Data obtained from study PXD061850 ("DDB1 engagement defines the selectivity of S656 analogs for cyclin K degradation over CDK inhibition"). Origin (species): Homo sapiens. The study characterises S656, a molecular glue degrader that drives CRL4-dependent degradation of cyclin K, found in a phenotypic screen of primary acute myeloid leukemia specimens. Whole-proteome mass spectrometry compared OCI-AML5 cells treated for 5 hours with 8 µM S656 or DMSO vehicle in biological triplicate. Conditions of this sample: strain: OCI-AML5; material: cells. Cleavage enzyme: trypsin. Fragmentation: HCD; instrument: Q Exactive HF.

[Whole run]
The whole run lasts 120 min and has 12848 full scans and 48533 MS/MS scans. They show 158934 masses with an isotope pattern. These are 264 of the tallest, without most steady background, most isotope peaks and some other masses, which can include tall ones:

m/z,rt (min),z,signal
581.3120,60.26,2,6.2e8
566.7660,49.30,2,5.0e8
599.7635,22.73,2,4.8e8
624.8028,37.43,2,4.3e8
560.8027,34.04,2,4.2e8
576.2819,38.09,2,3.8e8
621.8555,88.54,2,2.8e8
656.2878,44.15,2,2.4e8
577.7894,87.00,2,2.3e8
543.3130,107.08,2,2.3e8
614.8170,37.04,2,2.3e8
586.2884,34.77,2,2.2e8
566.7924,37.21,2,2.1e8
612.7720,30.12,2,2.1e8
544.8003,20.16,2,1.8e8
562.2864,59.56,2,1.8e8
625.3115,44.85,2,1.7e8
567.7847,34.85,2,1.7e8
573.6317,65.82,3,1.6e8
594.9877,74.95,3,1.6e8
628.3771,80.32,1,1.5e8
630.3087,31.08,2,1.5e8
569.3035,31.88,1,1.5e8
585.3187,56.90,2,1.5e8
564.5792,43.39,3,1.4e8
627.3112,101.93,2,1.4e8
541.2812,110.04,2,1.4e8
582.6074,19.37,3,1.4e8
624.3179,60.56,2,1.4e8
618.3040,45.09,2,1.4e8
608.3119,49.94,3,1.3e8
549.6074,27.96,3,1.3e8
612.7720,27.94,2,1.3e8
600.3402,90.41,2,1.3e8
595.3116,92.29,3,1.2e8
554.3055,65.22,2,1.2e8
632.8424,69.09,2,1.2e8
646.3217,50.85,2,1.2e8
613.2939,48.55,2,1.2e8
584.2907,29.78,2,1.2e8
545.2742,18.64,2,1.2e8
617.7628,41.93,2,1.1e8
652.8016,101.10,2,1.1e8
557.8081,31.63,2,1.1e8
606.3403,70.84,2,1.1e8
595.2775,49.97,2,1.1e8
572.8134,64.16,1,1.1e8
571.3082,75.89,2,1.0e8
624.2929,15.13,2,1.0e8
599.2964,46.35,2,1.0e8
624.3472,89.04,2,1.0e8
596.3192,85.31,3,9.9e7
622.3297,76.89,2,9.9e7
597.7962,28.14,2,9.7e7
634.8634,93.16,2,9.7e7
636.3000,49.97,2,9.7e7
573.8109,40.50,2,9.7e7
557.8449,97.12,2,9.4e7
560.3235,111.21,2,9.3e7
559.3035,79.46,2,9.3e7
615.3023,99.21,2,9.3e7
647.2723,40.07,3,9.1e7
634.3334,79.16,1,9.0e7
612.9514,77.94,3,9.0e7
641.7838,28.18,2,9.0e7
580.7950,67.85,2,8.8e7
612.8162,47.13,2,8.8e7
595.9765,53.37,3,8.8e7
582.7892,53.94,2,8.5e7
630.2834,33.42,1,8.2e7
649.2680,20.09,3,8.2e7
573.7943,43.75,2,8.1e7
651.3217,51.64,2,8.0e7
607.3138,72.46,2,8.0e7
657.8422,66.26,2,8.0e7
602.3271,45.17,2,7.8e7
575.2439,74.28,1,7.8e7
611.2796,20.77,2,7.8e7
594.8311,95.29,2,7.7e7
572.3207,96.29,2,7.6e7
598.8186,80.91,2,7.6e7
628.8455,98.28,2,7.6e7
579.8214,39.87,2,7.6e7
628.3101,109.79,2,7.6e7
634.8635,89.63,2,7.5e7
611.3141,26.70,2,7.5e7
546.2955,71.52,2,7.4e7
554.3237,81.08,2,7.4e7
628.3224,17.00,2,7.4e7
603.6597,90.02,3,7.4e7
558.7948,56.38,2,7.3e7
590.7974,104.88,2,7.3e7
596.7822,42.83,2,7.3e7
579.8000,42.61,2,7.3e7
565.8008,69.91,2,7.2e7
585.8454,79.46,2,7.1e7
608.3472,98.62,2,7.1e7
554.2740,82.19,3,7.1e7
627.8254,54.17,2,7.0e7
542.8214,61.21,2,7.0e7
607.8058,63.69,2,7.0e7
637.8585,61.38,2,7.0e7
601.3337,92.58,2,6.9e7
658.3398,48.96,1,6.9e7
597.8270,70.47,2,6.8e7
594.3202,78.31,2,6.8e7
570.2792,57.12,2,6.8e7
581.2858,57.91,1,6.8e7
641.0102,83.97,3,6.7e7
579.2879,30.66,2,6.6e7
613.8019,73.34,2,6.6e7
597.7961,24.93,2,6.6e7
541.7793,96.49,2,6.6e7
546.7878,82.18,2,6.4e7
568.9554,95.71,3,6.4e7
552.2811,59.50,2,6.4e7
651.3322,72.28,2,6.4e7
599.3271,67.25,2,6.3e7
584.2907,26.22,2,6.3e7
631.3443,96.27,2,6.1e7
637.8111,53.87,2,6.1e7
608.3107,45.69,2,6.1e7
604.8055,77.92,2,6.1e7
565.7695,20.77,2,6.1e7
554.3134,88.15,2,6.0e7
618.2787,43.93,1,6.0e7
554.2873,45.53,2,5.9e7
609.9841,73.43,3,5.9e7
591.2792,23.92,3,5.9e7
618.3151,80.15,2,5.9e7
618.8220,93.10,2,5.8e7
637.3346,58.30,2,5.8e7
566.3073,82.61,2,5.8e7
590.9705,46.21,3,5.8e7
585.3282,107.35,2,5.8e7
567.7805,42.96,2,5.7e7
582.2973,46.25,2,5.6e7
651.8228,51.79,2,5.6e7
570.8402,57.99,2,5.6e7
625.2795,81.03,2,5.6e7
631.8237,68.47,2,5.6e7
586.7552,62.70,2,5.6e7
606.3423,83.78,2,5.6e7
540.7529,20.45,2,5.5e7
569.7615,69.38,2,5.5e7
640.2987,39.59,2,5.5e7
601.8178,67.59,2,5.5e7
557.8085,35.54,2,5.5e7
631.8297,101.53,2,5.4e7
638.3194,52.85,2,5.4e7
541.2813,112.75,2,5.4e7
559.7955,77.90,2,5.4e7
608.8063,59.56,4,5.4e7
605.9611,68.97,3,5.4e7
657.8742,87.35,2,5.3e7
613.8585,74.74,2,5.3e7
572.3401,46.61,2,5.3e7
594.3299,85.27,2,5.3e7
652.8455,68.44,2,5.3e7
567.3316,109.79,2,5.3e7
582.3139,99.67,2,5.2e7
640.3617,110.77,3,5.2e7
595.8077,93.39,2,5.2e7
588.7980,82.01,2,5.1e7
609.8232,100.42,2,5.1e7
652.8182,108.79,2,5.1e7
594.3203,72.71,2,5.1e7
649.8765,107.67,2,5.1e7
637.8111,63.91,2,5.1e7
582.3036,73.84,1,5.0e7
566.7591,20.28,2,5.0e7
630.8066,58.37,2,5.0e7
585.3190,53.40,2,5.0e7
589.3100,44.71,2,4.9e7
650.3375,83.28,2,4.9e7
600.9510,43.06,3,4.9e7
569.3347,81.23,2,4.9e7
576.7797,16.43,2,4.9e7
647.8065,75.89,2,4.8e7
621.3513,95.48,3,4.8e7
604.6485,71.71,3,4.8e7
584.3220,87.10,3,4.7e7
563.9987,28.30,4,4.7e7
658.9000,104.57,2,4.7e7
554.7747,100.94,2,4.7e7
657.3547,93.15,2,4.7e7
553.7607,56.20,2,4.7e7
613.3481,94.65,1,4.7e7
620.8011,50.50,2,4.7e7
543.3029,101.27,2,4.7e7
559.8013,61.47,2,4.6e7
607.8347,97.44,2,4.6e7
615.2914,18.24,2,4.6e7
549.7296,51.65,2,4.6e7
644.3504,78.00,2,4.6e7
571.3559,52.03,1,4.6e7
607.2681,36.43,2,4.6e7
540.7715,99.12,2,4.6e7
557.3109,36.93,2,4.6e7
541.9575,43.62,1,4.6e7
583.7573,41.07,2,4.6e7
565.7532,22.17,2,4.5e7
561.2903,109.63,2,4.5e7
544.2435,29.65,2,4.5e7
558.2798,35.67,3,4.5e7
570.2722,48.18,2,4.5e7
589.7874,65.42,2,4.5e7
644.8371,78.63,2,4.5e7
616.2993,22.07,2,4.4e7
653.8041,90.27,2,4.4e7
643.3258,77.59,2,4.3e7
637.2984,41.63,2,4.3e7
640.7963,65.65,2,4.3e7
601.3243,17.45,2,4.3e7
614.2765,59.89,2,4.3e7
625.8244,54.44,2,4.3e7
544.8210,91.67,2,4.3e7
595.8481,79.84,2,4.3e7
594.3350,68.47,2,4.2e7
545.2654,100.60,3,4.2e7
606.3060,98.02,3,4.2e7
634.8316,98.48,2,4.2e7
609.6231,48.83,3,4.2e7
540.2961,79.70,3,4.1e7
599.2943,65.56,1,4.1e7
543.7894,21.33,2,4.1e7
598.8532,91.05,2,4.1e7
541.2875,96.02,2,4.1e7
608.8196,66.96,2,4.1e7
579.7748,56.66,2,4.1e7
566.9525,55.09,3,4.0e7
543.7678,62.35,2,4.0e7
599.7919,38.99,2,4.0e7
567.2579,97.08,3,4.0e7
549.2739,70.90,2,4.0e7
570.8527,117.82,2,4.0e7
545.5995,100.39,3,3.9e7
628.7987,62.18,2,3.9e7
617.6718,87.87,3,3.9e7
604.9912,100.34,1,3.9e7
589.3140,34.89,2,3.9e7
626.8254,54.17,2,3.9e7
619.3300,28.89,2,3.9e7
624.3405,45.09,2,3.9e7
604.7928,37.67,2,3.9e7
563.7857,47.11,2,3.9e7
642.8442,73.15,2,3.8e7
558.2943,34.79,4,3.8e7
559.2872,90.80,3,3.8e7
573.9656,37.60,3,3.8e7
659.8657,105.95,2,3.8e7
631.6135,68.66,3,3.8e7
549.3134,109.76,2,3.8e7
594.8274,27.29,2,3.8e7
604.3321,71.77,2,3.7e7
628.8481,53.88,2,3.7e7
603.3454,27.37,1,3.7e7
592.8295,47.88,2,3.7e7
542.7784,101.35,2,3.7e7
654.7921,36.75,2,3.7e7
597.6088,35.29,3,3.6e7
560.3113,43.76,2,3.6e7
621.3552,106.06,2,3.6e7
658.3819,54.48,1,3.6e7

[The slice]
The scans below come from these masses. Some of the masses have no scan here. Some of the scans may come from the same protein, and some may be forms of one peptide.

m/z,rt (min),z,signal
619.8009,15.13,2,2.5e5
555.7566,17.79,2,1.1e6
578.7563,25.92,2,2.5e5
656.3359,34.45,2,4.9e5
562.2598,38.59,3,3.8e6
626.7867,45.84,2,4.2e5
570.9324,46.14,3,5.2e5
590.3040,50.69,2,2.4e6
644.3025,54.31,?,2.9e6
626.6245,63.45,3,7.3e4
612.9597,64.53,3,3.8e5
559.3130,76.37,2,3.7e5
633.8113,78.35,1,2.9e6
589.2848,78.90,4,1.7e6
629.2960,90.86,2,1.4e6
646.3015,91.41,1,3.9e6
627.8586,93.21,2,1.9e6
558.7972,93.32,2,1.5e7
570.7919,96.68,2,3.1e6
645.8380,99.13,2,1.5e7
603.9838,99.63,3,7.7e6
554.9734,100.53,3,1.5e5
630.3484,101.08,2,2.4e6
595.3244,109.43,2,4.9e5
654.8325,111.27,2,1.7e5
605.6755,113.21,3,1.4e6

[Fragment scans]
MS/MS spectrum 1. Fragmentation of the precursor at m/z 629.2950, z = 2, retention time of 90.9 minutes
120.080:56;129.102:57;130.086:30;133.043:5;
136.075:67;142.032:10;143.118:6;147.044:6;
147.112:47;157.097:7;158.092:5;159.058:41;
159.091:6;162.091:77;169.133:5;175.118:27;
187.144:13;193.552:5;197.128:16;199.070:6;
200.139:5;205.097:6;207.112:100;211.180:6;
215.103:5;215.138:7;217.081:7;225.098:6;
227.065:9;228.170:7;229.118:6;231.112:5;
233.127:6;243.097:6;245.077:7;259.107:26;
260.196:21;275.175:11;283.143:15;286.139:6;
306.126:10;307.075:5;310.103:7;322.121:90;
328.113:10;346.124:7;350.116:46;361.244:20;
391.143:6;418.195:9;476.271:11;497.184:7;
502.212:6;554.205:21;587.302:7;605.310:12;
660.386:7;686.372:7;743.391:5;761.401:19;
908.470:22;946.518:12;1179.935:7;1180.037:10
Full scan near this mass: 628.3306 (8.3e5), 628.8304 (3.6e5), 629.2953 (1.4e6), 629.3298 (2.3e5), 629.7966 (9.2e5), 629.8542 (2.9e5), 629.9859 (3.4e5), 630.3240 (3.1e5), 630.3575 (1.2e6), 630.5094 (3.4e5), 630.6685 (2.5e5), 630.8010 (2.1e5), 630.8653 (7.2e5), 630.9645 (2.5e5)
Best hit: [Delta:H(2)C(2)]-YC[Carbamidomethyl]FGVEDTLK
P(correct): 90%
Close rivals: none in contention
Annotated peaks:
y1+ +K 147.112
y2+ +L 260.196
y3+ +T 361.244
y4+ +D 476.271
y5+ +E 605.310
y7+ +GV 761.401
y8+ +F 908.470
b2+ +[Delta:H(2)C(2)]-YC[Carbamidomethyl] 350.116
b3+ +F 497.184
b4+ +G 554.205
y1-H2O+ 129.102
y1-NH3+ 130.086
y5-H2O+ 587.302
y6-H2O+ 686.372
y7-H2O+ 743.391
a1+ 162.091
a2+ 322.121
internal-GV 157.097
internal-TL-CO 187.144
internal-TL-H2O 197.128
internal-DT-H2O 199.070
internal-FG 205.097
internal-TL 215.138
internal-DT 217.081
internal-ED-H2O 227.065
internal-VE 229.118
internal-ED 245.077
internal-GVE 286.139
internal-EDT-H2O 328.113
internal-EDT 346.124
immonium F 120.080
immonium C(cam) 133.043
immonium Y 136.075

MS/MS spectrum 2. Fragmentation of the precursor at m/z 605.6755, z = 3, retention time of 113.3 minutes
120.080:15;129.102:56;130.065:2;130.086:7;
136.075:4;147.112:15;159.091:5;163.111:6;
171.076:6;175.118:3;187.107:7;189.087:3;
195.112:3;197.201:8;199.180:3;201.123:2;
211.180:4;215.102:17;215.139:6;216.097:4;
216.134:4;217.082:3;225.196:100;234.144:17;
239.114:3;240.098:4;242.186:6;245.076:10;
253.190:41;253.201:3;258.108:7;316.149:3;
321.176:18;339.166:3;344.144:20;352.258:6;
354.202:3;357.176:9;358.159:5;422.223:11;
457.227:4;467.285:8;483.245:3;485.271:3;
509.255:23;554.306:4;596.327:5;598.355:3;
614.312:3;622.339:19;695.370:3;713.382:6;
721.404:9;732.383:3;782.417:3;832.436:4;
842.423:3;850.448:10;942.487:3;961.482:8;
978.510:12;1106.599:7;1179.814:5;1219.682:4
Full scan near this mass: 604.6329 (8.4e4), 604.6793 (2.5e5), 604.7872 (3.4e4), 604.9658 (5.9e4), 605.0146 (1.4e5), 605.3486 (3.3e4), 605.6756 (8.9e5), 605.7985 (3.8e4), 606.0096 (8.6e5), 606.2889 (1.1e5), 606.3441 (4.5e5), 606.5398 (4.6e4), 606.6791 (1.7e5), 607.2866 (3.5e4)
Best hit: [Delta:H(2)C(2)]-IIVDELKQEVISTSSK
P(correct): 90%
Close rivals: none in contention
Annotated peaks:
y1+ +K 147.112
y2+ +S 234.144
y3+ +S 321.176
y4+ +T 422.223
y5+ +S 509.255
y6+ +I 622.339
y7+ +V 721.404
y8+ +E 850.448
y9+ +Q 978.510
y10+ +K 1106.599
y11+ +L 1219.682
y13++ +DE 732.383
b2+ +[Delta:H(2)C(2)]-II 253.190
b3+ +V 352.258
b4+ +D 467.285
b5+ +E 596.327
y1-H2O+ 129.102
y1-NH3+ 130.086
y2-H2O+ 216.134
y8-H2O+ 832.436
y9-NH3+ 961.482
a2+ 225.196
internal-ST-H2O 171.076
internal-VD-CO 187.107
internal-ST 189.087
internal-IS 201.123
internal-VD 215.102
internal-DE-CO 217.082
internal-QE-H2O 240.098
internal-LK 242.186
internal-DE 245.076
internal-QE 258.108
internal-QEV-H2O 339.166
internal-VDE 344.144
internal-QEV 357.176
internal-DEL 358.159
internal-IVDE 457.227
internal-KQEV 485.271

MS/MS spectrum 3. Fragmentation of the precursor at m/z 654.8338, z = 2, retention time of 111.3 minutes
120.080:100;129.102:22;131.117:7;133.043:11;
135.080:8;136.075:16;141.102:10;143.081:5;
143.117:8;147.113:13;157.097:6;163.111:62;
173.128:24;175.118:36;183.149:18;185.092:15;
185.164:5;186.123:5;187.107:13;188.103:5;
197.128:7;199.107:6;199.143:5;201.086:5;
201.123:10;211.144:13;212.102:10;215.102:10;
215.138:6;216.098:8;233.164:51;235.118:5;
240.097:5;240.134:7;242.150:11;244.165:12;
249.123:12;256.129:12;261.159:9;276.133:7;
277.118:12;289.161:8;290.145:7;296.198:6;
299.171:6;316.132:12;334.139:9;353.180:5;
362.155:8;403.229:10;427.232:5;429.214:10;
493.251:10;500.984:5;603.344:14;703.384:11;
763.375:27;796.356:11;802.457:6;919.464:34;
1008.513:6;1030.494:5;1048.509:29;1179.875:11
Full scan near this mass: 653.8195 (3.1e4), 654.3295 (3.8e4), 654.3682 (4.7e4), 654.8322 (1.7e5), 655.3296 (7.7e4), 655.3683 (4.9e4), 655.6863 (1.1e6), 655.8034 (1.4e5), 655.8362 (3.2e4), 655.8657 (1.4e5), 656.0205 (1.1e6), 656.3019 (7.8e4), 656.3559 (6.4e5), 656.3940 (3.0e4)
Best hit: LFEGVC[Carbamidomethyl]SLLDR
P(correct): 99%
Close rivals: none in contention
Annotated peaks:
y1+ +R 175.118
y2+ +D 290.145
y3+ +L 403.229
y5+ +SL 603.344
y6+ +C[Carbamidomethyl] 763.375
y8+ +GV 919.464
y9+ +E 1048.509
b2+ +LF 261.159
y9-H2O+ 1030.494
b4-H2O+ 429.214
a2+ 233.164
internal-FEG 334.139
immonium F 120.080
immonium C(cam) 133.043

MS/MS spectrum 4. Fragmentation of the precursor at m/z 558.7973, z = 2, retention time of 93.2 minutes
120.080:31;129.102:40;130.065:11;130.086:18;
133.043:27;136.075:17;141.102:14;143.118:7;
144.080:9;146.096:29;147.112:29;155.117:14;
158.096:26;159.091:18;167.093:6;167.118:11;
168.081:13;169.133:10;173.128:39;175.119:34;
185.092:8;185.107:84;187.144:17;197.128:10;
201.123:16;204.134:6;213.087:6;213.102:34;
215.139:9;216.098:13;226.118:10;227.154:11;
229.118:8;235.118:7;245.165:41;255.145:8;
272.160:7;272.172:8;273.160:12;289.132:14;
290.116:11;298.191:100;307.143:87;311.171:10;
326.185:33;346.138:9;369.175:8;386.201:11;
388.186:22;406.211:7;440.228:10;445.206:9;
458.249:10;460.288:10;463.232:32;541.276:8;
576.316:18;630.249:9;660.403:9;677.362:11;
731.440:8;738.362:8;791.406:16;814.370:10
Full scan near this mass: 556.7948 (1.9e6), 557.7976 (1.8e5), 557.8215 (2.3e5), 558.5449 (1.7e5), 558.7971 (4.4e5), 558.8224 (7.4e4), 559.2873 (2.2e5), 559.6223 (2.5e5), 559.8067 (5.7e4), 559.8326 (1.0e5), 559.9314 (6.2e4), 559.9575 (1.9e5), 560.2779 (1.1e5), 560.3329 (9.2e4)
Best hit: [Delta:H(2)C(2)]-LWNTLGVC[Carbamidomethyl]K
P(correct): 90%
Close rivals: none in contention
Annotated peaks:
y1+ +K 147.112
y2+ +C[Carbamidomethyl] 307.143
y3+ +V 406.211
y4+ +G 463.232
y5+ +L 576.316
y6+ +T 677.362
y7+ +N 791.406
b2+ +[Delta:H(2)C(2)]-LW 326.185
b3+ +N 440.228
b4+ +T 541.276
y1-H2O+ 129.102
y1-NH3+ 130.086
y2-H2O+ 289.132
y2-NH3+ 290.116
a2+ 298.191
internal-TLG 272.160
internal-NTLG 386.201
immonium C(cam) 133.043
immonium W 159.091

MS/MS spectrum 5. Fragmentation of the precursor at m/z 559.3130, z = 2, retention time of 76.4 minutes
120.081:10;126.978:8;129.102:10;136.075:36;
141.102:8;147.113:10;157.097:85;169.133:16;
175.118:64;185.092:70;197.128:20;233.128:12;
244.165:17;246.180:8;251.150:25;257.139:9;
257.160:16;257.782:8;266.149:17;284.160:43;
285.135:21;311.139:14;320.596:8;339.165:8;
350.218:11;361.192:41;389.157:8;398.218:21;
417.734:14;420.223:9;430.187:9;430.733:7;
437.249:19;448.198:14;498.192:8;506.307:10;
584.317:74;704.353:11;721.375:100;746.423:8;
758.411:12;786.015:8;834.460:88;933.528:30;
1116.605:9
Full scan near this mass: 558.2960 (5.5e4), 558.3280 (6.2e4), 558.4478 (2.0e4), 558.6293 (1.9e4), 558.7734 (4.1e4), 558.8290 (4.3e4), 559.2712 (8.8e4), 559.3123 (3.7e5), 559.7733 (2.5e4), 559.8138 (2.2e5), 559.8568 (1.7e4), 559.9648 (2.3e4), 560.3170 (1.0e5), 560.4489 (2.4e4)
Best hit: SPVLHFYVR
P(correct): 99%
Close rivals: none in contention
Annotated peaks:
y1+ +R 175.118
y3+ +YV 437.249
y4+ +F 584.317
y5+ +H 721.375
y5++ 361.192
y6+ +L 834.460
y6++ 417.734
y7+ +V 933.528
b2+ +SP 185.092
b3+ +V 284.160
y2-NH3+ 257.160
y3-NH3+ 420.223
y5-NH3+ 704.353
b3-H2O+ 266.149
a2+ 157.097
internal-PV-CO 169.133
internal-PV 197.128
internal-LH 251.150
internal-HF-CO 257.139
internal-HF 285.135
internal-FY 311.139
internal-VLH 350.218
internal-LHF 398.218
internal-HFY 448.198
immonium F 120.081
immonium Y 136.075

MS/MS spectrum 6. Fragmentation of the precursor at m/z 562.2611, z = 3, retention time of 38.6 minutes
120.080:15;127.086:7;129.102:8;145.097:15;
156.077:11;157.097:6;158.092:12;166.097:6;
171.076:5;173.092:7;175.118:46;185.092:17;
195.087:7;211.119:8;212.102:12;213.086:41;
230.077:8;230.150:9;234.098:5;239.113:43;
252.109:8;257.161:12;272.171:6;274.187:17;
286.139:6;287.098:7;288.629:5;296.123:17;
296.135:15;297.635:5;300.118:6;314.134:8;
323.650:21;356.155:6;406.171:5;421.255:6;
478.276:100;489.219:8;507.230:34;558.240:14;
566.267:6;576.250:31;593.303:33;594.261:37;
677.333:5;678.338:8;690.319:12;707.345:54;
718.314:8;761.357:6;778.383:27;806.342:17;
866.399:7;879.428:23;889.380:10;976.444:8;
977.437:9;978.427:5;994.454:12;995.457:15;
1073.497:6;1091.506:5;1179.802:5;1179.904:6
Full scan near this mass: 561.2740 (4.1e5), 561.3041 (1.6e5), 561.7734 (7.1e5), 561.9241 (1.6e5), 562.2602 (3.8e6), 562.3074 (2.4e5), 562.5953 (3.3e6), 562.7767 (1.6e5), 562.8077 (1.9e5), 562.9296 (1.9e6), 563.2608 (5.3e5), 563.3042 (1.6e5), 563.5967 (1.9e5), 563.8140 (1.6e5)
Best hit: HTGPNSPDTANDGFVR
P(correct): 99%
Close rivals: none in contention
Annotated peaks:
y1+ +R 175.118
y2+ +V 274.187
y3+ +F 421.255
y4+ +G 478.276
y5+ +D 593.303
y6+ +N 707.345
y7+ +A 778.383
y8+ +T 879.428
y9+ +D 994.454
y10+ +P 1091.506
b2+ +HT 239.113
b3+ +G 296.135
b5+ +PN 507.230
b6+ +S 594.261
b6++ 297.635
b8+ +PD 806.342
b10+ +TA 978.427
y1-NH3+ 158.092
y2-NH3+ 257.161
y6-NH3+ 690.319
y7-NH3+ 761.357
y9-H2O+ 976.444
y9-NH3+ 977.437
y10-H2O+ 1073.497
b5-H2O+ 489.219
b6-H2O+ 576.250
b6-H2O++ 288.629
b9-H2O+ 889.380
a2+ 211.119
a6+ 566.267
internal-TA-CO 145.097
internal-SP-CO 157.097
internal-TA 173.092
internal-SP 185.092
internal-PN 212.102
internal-PD 213.086
internal-ND 230.077
internal-NDG 287.098
internal-PDT-H2O 296.123
internal-SPD 300.118
internal-PDT 314.134
internal-GPNS 356.155
immonium F 120.080
y9+ iso1 995.457

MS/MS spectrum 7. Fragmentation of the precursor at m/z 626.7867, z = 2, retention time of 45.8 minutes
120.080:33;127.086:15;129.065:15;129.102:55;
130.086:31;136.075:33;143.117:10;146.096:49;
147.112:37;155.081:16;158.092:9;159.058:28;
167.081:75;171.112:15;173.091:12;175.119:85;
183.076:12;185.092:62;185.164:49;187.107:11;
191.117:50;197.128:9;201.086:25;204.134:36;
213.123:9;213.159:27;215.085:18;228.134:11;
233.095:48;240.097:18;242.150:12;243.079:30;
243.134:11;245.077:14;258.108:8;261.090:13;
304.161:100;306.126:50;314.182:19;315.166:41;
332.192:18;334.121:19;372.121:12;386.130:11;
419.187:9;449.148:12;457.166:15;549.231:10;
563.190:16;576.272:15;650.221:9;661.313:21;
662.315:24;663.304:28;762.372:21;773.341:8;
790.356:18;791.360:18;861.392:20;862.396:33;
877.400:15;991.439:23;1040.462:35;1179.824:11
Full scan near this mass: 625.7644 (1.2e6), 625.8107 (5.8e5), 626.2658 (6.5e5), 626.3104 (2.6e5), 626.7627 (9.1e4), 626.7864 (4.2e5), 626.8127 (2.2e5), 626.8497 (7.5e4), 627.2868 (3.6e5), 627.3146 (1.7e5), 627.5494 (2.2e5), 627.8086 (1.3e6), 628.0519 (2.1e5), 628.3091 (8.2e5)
Best hit: [Delta:H(2)C(2)]-FC[Carbamidomethyl]DNSSAIQGK
P(correct): 90%
Close rivals: none in contention
Annotated peaks:
y1+ +K 147.112
y2+ +G 204.134
y3+ +Q 332.192
b2+ +[Delta:H(2)C(2)]-FC[Carbamidomethyl] 334.121
b3+ +D 449.148
b4+ +N 563.190
b5+ +S 650.221
y1-H2O+ 129.102
y1-NH3+ 130.086
y2-NH3+ 187.107
y3-H2O+ 314.182
y3-NH3+ 315.166
a1+ 146.096
a2+ 306.126
immonium F 120.080

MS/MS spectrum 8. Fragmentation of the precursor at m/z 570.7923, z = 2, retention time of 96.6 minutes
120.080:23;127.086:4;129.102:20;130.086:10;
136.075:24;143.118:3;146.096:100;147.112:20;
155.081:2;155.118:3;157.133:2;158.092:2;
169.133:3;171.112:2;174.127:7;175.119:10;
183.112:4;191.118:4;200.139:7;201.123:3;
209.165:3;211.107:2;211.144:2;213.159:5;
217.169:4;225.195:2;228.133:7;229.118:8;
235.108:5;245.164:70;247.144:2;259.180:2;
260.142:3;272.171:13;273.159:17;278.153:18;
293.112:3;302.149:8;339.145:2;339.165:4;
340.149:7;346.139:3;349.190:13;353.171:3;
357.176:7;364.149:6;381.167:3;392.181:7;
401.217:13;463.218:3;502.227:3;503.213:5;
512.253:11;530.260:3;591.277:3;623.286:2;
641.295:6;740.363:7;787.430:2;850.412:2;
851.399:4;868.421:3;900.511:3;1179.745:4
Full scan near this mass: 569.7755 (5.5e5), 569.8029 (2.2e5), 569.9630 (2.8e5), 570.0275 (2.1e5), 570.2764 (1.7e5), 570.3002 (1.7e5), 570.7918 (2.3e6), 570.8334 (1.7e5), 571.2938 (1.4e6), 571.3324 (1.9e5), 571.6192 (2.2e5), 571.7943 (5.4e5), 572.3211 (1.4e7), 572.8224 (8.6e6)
Best hit: [Delta:H(2)C(2)]-VFQVEYAMK
P(correct): 85%
Close rivals: none in contention
Annotated peaks:
y1+ +K 147.112
y2+ +M 278.153
y3+ +A 349.190
y4+ +Y 512.253
y5+ +E 641.295
y6+ +V 740.363
y7+ +Q 868.421
b2+ +[Delta:H(2)C(2)]-VF 273.159
b3+ +Q 401.217
y1-H2O+ 129.102
y1-NH3+ 130.086
y2-H2O+ 260.142
y5-H2O+ 623.286
y7-H2O+ 850.412
y7-NH3+ 851.399
a2+ 245.164
internal-QV-CO 200.139
internal-VE-CO 201.123
internal-VE-H2O 211.107
internal-QV 228.133
internal-VE 229.118
internal-YA 235.108
internal-EY 293.112
internal-QVE-H2O 339.165
internal-EYA-H2O 346.139
internal-QVE 357.176
internal-EYA 364.149
internal-VEY 392.181
internal-VEYA 463.218
immonium F 120.080
immonium Y 136.075

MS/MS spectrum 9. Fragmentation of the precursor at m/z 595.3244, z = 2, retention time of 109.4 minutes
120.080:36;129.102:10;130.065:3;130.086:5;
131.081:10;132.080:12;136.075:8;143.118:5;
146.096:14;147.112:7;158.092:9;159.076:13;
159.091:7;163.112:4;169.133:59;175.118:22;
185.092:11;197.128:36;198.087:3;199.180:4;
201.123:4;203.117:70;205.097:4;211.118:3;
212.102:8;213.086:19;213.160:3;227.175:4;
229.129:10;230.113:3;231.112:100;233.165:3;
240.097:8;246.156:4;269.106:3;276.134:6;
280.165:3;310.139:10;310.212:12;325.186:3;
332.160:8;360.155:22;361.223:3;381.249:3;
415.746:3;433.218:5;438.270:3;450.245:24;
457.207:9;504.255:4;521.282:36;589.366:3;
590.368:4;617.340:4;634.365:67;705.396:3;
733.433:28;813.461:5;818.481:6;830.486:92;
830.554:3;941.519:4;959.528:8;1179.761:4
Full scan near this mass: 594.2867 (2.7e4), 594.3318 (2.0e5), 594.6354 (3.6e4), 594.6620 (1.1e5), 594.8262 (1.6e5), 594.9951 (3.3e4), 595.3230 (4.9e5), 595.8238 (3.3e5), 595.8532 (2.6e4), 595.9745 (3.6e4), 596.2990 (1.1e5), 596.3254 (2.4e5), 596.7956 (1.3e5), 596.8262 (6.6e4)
Best hit: [Delta:H(2)C(2)]-FGEPVLAGFAR
P(correct): 85%
Close rivals: none in contention
Annotated peaks:
y1+ +R 175.118
y2+ +A 246.156
y4+ +GF 450.245
y5+ +A 521.282
y6+ +L 634.365
y7+ +V 733.433
y8+ +P 830.486
y8++ 415.746
y9+ +E 959.528
b2+ +[Delta:H(2)C(2)]-FG 231.112
b3+ +E 360.155
b4+ +P 457.207
y1-NH3+ 158.092
y2-NH3+ 229.129
y4-NH3+ 433.218
y5-NH3+ 504.255
y6-NH3+ 617.340
y8-NH3+ 813.461
y9-H2O+ 941.519
a1+ 146.096
a2+ 203.117
a3+ 332.160
internal-PV-CO 169.133
internal-PV 197.128
internal-GF 205.097
internal-VL 213.160
internal-AGF 276.134
internal-PVL 310.212
internal-PVLA 381.249
internal-PVLAG 438.270
immonium F 120.080

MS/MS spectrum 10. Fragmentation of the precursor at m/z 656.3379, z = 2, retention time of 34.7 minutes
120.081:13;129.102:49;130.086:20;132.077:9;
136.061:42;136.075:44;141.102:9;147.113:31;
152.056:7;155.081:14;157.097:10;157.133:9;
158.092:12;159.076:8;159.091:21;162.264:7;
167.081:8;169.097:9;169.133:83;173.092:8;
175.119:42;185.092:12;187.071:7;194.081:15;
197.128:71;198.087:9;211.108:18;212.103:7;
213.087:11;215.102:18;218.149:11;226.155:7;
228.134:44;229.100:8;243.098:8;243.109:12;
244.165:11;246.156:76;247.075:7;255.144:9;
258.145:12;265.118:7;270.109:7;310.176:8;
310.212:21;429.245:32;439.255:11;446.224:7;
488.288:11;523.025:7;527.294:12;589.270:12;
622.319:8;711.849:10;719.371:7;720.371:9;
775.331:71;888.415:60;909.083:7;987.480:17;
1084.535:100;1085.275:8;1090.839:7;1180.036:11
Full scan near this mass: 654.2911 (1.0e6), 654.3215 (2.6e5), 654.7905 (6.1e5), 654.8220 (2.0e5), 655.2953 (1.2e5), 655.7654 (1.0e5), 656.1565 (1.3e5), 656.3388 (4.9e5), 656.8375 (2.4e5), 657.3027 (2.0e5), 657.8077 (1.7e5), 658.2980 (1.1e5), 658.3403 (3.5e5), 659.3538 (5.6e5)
Best hit: VQPVIGENGGDAR
P(correct): 99%
Close rivals: none in contention
Annotated peaks:
y1+ +R 175.119
y2+ +A 246.156
y6+ 589.270
y8+ +GE 775.331
y9+ +I 888.415
y10+ +V 987.480
y11+ +P 1084.535
b2+ +VQ 228.134
y1-NH3+ 158.092
b2-NH3+ 211.108
internal-PVI 310.212

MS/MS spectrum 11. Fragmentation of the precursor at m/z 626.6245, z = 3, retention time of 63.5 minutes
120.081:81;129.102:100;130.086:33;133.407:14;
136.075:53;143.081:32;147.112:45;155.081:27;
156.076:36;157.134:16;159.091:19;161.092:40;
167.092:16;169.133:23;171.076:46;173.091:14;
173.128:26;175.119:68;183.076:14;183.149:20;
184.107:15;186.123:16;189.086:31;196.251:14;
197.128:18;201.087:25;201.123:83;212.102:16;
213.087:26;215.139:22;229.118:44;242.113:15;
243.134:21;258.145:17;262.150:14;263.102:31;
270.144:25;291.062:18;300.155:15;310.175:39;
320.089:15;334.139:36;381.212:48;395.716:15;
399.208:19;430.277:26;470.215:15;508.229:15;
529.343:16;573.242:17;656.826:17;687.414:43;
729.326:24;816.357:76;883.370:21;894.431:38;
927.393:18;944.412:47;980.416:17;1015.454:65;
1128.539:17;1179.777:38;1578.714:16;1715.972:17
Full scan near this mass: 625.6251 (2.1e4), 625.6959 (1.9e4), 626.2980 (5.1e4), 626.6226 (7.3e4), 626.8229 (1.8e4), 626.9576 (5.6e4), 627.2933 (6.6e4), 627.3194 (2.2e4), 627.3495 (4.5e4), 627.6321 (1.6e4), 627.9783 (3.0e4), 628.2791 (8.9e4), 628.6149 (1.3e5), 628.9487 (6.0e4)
Best hit: STVEAFDLAQSNSEHSR
P(correct): 99%
Close rivals: none in contention
Annotated peaks:
y1+ +R 175.119
y2+ +S 262.150
y3+ +H 399.208
y6+ +NSE 729.326
y7+ +S 816.357
y8+ +Q 944.412
y9+ +A 1015.454
y9++ 508.229
y10+ +L 1128.539
b2+ +ST 189.086
y8-NH3+ 927.393
b2-H2O+ 171.076
b3-H2O+ 270.144
a2+ 161.092
internal-VEA 300.155
internal-AFD 334.139
immonium F 120.081

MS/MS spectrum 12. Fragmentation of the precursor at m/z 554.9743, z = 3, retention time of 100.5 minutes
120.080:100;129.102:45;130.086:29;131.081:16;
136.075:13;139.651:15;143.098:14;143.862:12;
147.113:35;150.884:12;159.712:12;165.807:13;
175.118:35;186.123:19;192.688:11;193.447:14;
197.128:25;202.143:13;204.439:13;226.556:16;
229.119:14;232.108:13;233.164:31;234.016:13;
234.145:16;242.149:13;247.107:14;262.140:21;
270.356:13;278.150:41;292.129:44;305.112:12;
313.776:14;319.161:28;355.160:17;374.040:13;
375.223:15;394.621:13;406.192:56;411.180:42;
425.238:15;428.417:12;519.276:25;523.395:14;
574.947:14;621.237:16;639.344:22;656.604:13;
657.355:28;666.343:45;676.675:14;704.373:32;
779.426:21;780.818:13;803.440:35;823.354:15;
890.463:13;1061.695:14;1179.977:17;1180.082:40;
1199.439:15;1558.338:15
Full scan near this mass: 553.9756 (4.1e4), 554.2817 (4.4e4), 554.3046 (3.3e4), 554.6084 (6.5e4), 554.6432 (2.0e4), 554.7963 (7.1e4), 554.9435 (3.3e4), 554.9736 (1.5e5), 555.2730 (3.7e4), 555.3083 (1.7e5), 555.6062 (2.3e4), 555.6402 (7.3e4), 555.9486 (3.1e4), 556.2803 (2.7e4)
Best hit: [Carbamidomethyl]-KVAETAVQLFISGDK
P(correct): 85%
Close rivals: none in contention
Annotated peaks:
y1+ +K 147.113
y2+ +D 262.140
y3+ +G 319.161
y4+ +S 406.192
y5+ +I 519.276
y6+ +F 666.343
y7+ +L 779.426
b1+ +[Carbamidomethyl]-K 186.123
b2++ +V 143.098
b6+ 657.355
y1-H2O+ 129.102
y1-NH3+ 130.086
y8-NH3+ 890.463
b6-H2O+ 639.344
immonium F 120.080

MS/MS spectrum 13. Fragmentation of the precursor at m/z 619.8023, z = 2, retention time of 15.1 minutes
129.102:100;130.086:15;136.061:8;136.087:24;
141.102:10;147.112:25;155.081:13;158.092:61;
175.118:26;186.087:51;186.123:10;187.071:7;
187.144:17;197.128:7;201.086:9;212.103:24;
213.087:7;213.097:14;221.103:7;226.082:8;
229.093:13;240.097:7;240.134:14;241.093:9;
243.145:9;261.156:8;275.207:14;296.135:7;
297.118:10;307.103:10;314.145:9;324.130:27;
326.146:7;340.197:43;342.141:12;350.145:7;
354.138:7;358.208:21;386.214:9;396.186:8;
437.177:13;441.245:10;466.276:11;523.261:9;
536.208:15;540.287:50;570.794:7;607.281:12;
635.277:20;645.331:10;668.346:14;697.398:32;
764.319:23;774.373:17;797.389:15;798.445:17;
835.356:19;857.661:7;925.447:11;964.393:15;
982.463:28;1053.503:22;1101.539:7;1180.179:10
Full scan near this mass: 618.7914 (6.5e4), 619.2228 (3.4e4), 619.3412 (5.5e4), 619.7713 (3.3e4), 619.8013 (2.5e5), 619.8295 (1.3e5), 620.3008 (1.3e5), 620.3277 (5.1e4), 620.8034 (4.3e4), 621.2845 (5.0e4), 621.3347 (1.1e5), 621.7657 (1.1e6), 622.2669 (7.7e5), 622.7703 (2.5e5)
Best hit: [Delta:H(2)C(2)]-HGEEGVEAEKK
P(correct): 30%
Close rivals: none in contention
Annotated peaks:
y1+ +K 147.112
y2+ +K 275.207
b2+ +[Delta:H(2)C(2)]-HG 221.103
b3+ +E 350.145
b5+ +EG 536.208
b6+ +V 635.277
b7+ +E 764.319
b8+ +A 835.356
b9+ +E 964.393
y1-H2O+ 129.102
y1-NH3+ 130.086
a1+ 136.087
a6+ 607.281

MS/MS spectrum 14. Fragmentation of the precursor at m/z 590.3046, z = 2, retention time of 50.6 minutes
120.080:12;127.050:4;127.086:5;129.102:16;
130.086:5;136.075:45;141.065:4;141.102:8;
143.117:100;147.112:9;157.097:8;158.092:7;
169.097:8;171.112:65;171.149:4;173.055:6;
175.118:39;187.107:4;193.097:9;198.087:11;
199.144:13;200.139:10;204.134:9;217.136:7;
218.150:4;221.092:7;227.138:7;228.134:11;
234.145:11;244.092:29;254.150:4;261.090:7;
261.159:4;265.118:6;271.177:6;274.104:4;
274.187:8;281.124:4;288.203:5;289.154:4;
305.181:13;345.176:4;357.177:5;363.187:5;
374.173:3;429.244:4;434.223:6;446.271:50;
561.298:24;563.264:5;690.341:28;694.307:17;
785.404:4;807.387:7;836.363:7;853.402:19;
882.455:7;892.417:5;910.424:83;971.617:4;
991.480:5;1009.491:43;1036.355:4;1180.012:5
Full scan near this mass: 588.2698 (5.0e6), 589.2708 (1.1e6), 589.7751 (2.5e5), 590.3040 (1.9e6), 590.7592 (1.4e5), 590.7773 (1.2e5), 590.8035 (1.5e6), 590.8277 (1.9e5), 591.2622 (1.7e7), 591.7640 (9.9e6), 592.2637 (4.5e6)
Best hit: AVVGYEDGTIR
P(correct): 99%
Close rivals: none in contention
Annotated peaks:
y1+ +R 175.118
y2+ +I 288.203
y4+ +GT 446.271
y5+ +D 561.298
y6+ +E 690.341
y7+ +Y 853.402
y8+ +G 910.424
y9+ +V 1009.491
b2+ +AV 171.112
y1-NH3+ 158.092
y2-NH3+ 271.177
y4-NH3+ 429.244
y9-H2O+ 991.480
a2+ 143.117
internal-VG-CO 129.102
internal-VG 157.097
internal-VV-CO 171.149
internal-DG 173.055
internal-GY-CO 193.097
internal-VV 199.144
internal-GY 221.092
internal-DGT 274.104
immonium Y 136.075

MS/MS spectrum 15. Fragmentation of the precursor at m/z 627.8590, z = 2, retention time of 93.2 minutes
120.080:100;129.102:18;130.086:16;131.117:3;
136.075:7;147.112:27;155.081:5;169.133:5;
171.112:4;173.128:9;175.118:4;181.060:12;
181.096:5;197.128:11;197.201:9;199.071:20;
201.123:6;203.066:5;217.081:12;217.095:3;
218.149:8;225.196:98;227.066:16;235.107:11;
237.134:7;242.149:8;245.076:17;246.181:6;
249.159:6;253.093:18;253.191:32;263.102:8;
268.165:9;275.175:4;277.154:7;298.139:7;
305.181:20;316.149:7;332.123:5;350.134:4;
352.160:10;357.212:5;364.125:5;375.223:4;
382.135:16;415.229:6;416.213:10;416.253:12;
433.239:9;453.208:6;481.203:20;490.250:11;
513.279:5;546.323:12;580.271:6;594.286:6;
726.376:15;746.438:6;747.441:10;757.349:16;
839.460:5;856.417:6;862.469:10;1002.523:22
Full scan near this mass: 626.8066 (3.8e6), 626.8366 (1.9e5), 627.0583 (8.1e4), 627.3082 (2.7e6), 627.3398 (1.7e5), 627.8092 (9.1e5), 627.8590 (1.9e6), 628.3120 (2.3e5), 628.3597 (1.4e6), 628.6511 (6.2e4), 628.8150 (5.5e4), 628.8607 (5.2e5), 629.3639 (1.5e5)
Best hit: [Delta:H(2)C(2)]-IIYIVHDEVK
P(correct): 85%
Close rivals: none in contention
Annotated peaks:
y1+ +K 147.112
y2+ +V 246.181
y3+ +E 375.223
y4+ +D 490.250
y6+ +VH 726.376
y7+ +I 839.460
y8+ +Y 1002.523
b2+ +[Delta:H(2)C(2)]-II 253.191
b3+ +Y 416.253
y1-H2O+ 129.102
y1-NH3+ 130.086
y3-H2O+ 357.212
a2+ 225.196
internal-VHD 352.160
internal-HDE-H2O 364.125
internal-HDE 382.135
internal-VHDE 481.203
internal-YIVH 513.279
immonium Y 136.075

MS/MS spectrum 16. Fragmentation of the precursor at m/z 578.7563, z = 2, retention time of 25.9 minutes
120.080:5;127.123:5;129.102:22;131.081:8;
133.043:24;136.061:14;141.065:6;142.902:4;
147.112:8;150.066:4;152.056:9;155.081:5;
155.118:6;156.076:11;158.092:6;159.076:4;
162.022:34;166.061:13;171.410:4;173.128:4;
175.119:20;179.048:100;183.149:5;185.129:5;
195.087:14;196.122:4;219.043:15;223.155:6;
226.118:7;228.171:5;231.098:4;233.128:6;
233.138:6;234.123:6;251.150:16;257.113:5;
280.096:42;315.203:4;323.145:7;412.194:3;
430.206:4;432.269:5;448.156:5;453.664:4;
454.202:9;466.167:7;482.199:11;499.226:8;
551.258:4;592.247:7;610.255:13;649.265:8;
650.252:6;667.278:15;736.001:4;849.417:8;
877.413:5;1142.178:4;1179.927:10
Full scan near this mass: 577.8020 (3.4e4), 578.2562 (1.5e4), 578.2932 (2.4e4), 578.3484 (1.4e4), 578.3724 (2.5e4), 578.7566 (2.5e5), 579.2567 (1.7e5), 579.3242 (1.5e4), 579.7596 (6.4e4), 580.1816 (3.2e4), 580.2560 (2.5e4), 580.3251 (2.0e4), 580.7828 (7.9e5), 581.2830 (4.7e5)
Best hit: GTEGHQGPLTC[Carbamidomethyl]
P(correct): 99%
Close rivals: none in contention
Annotated peaks:
y1+ +C[Carbamidomethyl] 179.048
y2+ +T 280.096
b2+ +GT 159.076
b5+ +EGH 482.199
b6+ +Q 610.255
b7+ +G 667.278
b9+ +PL 877.413
b2-H2O+ 141.065
b6-H2O+ 592.247
b7-H2O+ 649.265
b7-NH3+ 650.252
b9-H2O++ 430.206
a2+ 131.081
a5+ 454.202
a9+ 849.417
internal-GHQ 323.145
immonium C(cam) 133.043

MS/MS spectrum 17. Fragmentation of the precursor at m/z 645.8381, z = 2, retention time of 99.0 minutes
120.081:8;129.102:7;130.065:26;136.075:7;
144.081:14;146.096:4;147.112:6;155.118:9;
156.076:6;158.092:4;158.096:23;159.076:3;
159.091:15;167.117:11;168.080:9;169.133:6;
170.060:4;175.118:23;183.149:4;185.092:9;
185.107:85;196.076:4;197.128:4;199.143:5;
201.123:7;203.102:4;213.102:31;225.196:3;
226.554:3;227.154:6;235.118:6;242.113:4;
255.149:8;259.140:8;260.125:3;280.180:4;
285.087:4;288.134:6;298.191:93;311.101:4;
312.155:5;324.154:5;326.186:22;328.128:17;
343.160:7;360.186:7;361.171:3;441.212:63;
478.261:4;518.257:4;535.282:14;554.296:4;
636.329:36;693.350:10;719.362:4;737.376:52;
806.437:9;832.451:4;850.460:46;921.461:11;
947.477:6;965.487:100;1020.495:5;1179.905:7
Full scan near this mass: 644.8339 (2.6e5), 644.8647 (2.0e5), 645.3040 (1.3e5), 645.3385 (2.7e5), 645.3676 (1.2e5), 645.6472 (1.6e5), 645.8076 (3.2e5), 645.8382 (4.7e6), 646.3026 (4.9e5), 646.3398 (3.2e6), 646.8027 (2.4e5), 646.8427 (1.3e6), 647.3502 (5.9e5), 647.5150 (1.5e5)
Best hit: [Delta:H(2)C(2)]-LWDLTTGTTTR
P(correct): 85%
Close rivals: none in contention
Annotated peaks:
y1+ +R 175.118
y4+ +TTT 478.261
y5+ +G 535.282
y6+ +T 636.329
y7+ +T 737.376
y8+ +L 850.460
y9+ +D 965.487
b2+ +[Delta:H(2)C(2)]-LW 326.186
b3+ +D 441.212
b4+ +L 554.296
y1-NH3+ 158.092
y2-NH3+ 259.140
y3-NH3+ 360.186
y5-NH3+ 518.257
y7-H2O+ 719.362
y8-H2O+ 832.451
y9-H2O+ 947.477
a2+ 298.191
internal-TG 159.076
internal-TT-H2O 185.092
internal-TT 203.102
internal-TTG-H2O 242.113
internal-TTG 260.125
internal-TTGT 361.171
immonium W 159.091

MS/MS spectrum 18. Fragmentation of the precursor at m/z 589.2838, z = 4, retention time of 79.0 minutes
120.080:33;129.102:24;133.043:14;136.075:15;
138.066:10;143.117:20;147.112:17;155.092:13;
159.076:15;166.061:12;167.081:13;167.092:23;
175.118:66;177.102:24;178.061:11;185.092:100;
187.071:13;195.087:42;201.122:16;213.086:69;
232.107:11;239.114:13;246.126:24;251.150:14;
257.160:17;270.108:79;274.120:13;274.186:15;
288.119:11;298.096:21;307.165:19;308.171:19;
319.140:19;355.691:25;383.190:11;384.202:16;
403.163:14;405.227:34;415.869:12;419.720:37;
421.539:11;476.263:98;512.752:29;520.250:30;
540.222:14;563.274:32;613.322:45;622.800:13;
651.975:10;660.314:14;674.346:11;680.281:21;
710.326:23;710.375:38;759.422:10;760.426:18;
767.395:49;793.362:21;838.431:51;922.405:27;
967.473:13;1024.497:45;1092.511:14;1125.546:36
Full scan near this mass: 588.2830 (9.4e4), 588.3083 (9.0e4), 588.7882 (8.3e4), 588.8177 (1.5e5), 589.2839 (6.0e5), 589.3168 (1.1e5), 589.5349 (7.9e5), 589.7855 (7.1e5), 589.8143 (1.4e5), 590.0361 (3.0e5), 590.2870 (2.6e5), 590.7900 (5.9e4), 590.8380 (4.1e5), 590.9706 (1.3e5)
Best hit: [Delta:H(2)C(2)]-DAGLHC[Carbamidomethyl]LELGHTGEAGPHAMVR
P(correct): 90%
Close rivals: none in contention
Annotated peaks:
y1+ +R 175.118
y2+ +V 274.186
y3+ +M 405.227
y4+ +A 476.263
y5+ +H 613.322
y5++ 307.165
y6+ +P 710.375
y6++ 355.691
y7+ +G 767.395
y7++ 384.202
y8+ +A 838.431
y8++ 419.720
y9+ +E 967.473
y10+ +G 1024.497
y10++ 512.752
y11+ +T 1125.546
y11++ 563.274
y12+++ +H 421.539
y13++ +G 660.314
b2+ +[Delta:H(2)C(2)]-DA 213.086
b3+ +G 270.108
b4+ +L 383.190
b5+ +H 520.250
b6+ +C[Carbamidomethyl] 680.281
b7+ +L 793.362
b8+ +E 922.405
b10+ +LG 1092.511
y2-NH3+ 257.160
y12-H2O++ 622.800
a2+ 185.092
internal-TG 159.076
internal-GH-CO 167.092
internal-GE 187.071
internal-GH 195.087
internal-HT 239.114
internal-C[Carbamidomethyl]L-CO 246.126
internal-LH 251.150
internal-C[Carbamidomethyl]L 274.120
internal-TGE 288.119
internal-HC[Carbamidomethyl] 298.096
internal-GLH 308.171
internal-C[Carbamidomethyl]LE 403.163
internal-HC[Carbamidomethyl]LE 540.222
immonium C(cam) 133.043

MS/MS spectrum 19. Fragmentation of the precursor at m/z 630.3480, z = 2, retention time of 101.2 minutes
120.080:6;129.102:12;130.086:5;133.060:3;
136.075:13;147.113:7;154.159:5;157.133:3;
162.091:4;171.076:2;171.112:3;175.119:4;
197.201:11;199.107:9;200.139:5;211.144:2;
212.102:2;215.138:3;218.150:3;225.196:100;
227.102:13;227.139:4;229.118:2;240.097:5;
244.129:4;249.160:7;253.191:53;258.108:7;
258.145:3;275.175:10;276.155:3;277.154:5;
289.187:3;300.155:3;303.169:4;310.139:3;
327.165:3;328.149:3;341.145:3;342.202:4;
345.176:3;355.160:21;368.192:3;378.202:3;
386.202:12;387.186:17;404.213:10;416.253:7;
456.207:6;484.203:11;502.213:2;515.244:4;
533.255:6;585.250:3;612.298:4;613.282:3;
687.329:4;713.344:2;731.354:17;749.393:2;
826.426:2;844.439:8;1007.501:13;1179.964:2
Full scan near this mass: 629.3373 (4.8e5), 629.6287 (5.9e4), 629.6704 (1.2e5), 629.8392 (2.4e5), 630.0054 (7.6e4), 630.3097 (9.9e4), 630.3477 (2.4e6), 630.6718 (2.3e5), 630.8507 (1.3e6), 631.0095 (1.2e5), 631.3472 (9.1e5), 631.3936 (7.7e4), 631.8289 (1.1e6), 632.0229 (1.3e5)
Best hit: [Delta:H(2)C(2)]-ILYLTPEQEK
P(correct): 85%
Close rivals: none in contention
Annotated peaks:
y1+ +K 147.113
y2+ +E 276.155
y3+ +Q 404.213
y4+ +E 533.255
y6+ +TP 731.354
y7+ +L 844.439
y8+ +Y 1007.501
b2+ +[Delta:H(2)C(2)]-IL 253.191
b3+ +Y 416.253
y1-H2O+ 129.102
y1-NH3+ 130.086
y2-H2O+ 258.145
y3-H2O+ 386.202
y3-NH3+ 387.186
y4-H2O+ 515.244
y5-H2O+ 612.298
y5-NH3+ 613.282
y6-H2O+ 713.344
y7-H2O+ 826.426
a2+ 225.196
internal-TP-CO 171.112
internal-TP 199.107
internal-LT 215.138
internal-PE 227.102
internal-EQ-H2O 240.097
internal-LY-CO 249.160
internal-EQ 258.108
internal-LY 277.154
internal-TPE-H2O 310.139
internal-TPE 328.149
internal-PEQ 355.160
internal-YLT 378.202
internal-TPEQ 456.207
internal-PEQE 484.203
immonium Y 136.075

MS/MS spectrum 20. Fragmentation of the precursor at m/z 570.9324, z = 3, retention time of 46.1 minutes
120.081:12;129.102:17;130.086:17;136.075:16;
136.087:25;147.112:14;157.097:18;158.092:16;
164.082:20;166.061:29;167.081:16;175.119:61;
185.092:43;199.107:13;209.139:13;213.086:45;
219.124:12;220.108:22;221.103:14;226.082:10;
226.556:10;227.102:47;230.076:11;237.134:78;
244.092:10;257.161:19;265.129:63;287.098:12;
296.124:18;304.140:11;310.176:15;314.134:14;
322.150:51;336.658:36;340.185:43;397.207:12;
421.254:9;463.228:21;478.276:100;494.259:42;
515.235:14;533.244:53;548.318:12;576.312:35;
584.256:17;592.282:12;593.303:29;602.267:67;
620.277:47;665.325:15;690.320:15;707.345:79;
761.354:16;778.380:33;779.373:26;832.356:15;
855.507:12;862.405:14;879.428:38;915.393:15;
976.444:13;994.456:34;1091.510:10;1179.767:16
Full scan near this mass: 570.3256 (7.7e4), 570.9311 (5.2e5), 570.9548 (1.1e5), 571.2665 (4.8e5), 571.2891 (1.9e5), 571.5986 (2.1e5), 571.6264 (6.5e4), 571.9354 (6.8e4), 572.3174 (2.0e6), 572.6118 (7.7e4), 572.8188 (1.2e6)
Against scan 6, the neutral mass is about 26.01 Da heavier. Recurring here: scan 6's y3+, y4+, y5+, y6+, y7+, y8+, y9+ and y10+. Shifted by that mass: scan 6's b2+ to 265.129, b3+ to 322.150, b5+ to 533.244, b6+ to 620.277, b8+ to 832.356.
Best hit: [Delta:H(2)C(2)]-HTGPNSPDTANDGFVR
P(correct): 90%
Close rivals: none in contention
Annotated peaks:
y1+ +R 175.119
y3+ +FV 421.254
y4+ +G 478.276
y5+ +D 593.303
y6+ +N 707.345
y7+ +A 778.380
y8+ +T 879.428
y9+ +D 994.456
y10+ +P 1091.510
b1+ +[Delta:H(2)C(2)]-H 164.082
b2+ +T 265.129
b3+ +G 322.150
b5+ +PN 533.244
b6+ +S 620.277
b8+ +PD 832.356
y1-NH3+ 158.092
y2-NH3+ 257.161
y6-NH3+ 690.320
y7-NH3+ 761.354
y8-NH3+ 862.405
y9-H2O+ 976.444
b3-H2O+ 304.140
b5-H2O+ 515.235
b6-H2O+ 602.267
b9-H2O+ 915.393
a1+ 136.087
a2+ 237.134
a6+ 592.282
internal-SP-CO 157.097
internal-SP-H2O 167.081
internal-SP 185.092
internal-PD 213.086
internal-ND 230.076
internal-NDG 287.098
internal-PDT-H2O 296.124
internal-PDT 314.134
immonium F 120.081

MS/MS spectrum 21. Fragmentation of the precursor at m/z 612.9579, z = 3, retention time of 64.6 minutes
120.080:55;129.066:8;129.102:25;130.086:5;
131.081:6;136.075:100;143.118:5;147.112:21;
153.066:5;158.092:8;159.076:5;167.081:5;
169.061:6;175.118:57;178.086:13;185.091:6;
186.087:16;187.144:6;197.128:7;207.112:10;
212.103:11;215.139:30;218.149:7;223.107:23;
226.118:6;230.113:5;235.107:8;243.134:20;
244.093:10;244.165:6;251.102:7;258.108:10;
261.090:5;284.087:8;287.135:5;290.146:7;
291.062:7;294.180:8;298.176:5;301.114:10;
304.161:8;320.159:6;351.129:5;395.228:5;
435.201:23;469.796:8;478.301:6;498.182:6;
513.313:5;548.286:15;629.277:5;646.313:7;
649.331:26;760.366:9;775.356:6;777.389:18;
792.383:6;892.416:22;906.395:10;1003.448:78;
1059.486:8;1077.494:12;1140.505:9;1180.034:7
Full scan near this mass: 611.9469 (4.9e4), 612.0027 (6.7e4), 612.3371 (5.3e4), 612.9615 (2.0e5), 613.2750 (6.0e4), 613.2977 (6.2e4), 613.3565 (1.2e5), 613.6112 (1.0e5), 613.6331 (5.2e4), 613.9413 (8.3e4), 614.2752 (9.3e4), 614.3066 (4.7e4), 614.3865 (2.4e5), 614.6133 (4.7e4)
Best hit: LEESSTIGQDQTLMER
P(correct): 99%
Close rivals: none in contention
Annotated peaks:
y1+ +R 175.118
y2+ +E 304.161
y3+ +M 435.201
y4+ +L 548.286
y5+ +T 649.331
y6+ +Q 777.389
y7+ +D 892.416
y9+ +GQ 1077.494
y11++ +TI 646.313
b2+ +LE 243.134
b7+ 760.366
y1-NH3+ 158.092
y2-NH3+ 287.135
y8-NH3+ 1003.448
y9-H2O+ 1059.486
b6-H2O+ 629.277
a2+ 215.139
internal-GQD 301.114

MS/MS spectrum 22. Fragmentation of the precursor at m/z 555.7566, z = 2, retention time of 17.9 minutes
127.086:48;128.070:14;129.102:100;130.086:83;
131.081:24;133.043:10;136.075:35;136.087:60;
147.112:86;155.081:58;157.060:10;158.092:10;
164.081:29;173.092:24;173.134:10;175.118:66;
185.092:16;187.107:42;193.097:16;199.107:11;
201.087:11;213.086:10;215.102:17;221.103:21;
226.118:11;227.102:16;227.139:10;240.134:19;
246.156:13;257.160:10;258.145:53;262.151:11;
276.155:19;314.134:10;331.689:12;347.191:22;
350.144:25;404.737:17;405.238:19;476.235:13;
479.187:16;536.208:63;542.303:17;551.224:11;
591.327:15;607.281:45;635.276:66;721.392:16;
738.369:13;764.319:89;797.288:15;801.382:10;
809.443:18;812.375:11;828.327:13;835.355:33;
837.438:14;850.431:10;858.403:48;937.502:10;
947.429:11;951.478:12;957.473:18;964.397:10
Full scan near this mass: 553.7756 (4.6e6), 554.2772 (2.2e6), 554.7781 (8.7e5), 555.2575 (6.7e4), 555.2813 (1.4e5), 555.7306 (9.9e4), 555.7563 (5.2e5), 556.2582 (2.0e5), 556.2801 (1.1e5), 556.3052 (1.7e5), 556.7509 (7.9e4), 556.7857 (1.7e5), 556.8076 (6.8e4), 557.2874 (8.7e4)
Best hit: [Delta:H(2)C(2)]-HGEEGVEAEK
P(correct): 85%
Close rivals: none in contention
Annotated peaks:
y1+ +K 147.112
y2+ +E 276.155
y3+ +A 347.191
y4+ +E 476.235
y9+ 947.429
b1+ +[Delta:H(2)C(2)]-H 164.081
b2+ +G 221.103
b3+ +E 350.144
b4+ +E 479.187
b5+ +G 536.208
b6+ +V 635.276
b7+ +E 764.319
b8+ +A 835.355
b9+ +E 964.397
y1-H2O+ 129.102
y1-NH3+ 130.086
y2-H2O+ 258.145
a1+ 136.087
a6+ 607.281
internal-EA-CO 173.092
internal-EA 201.087

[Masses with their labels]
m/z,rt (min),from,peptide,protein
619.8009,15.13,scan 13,[Delta:H(2)C(2)]-HGEEGVEAEKK (only a guess),"ARMT1, if the peptide is right"
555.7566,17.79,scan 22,[Delta:H(2)C(2)]-HGEEGVEAEK,ARMT1
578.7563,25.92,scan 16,GTEGHQGPLTC[Carbamidomethyl],AAMP
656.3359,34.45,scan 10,VQPVIGENGGDAR,OSBP
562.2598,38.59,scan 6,HTGPNSPDTANDGFVR,HNRNPH1 (or a close relative)
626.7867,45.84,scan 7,[Delta:H(2)C(2)]-FC[Carbamidomethyl]DNSSAIQGK,PFAS
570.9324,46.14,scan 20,[Delta:H(2)C(2)]-HTGPNSPDTANDGFVR,HNRNPH1 (or a close relative)
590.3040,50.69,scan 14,AVVGYEDGTIR,AAMP
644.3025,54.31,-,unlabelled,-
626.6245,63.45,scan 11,STVEAFDLAQSNSEHSR,PFAS
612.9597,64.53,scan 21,LEESSTIGQDQTLMER,SRPK1
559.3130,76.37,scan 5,SPVLHFYVR,PFAS
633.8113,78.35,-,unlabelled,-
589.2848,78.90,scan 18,[Delta:H(2)C(2)]-DAGLHC[Carbamidomethyl]LELGHTGEAGPHAMVR,PFAS
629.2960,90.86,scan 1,[Delta:H(2)C(2)]-YC[Carbamidomethyl]FGVEDTLK,ETF1
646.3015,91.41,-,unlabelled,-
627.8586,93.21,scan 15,[Delta:H(2)C(2)]-IIYIVHDEVK,PSMA3
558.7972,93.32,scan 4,[Delta:H(2)C(2)]-LWNTLGVC[Carbamidomethyl]K,RACK1
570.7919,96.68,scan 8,[Delta:H(2)C(2)]-VFQVEYAMK,PSMA3
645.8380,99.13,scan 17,[Delta:H(2)C(2)]-LWDLTTGTTTR,RACK1
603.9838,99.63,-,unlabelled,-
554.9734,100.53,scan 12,[Carbamidomethyl]-KVAETAVQLFISGDK,ETF1
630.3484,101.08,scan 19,[Delta:H(2)C(2)]-ILYLTPEQEK,ETF1
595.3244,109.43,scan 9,[Delta:H(2)C(2)]-FGEPVLAGFAR,PFAS
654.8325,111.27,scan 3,LFEGVC[Carbamidomethyl]SLLDR,NBEAL2
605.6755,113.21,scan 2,[Delta:H(2)C(2)]-IIVDELKQEVISTSSK,RACK1

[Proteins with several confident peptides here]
- Scans 1, 12 and 19: 3 peptides of Eukaryotic peptide chain release factor subunit 1 (ETF1, P62495). These scans cover residues 204-218, 301-310 and 343-352 of its 437 residues.
- Scans 2, 4 and 17: 3 peptides of Small ribosomal subunit protein RACK1 (RACK1, P63244). These scans cover residues 89-99, 131-139 and 265-280 of its 317 residues.
- Scans 5, 7, 9, 11 and 18: 5 peptides of Phosphoribosylformylglycinamidine synthase (PFAS, O15067). These scans cover residues 2-10, 215-231, 269-279, 396-406 and 970-991 of its 1338 residues.
- Scans 8 and 15: 2 peptides of Proteasome subunit alpha type-3 (PSMA3, P25788). These scans cover residues 21-29 and 197-206 of its 255 residues.
- Scans 14 and 16: 2 peptides of Angio-associated migratory cell protein (AAMP, Q13685). These scans cover residues 230-240 and 255-265 of its 434 residues.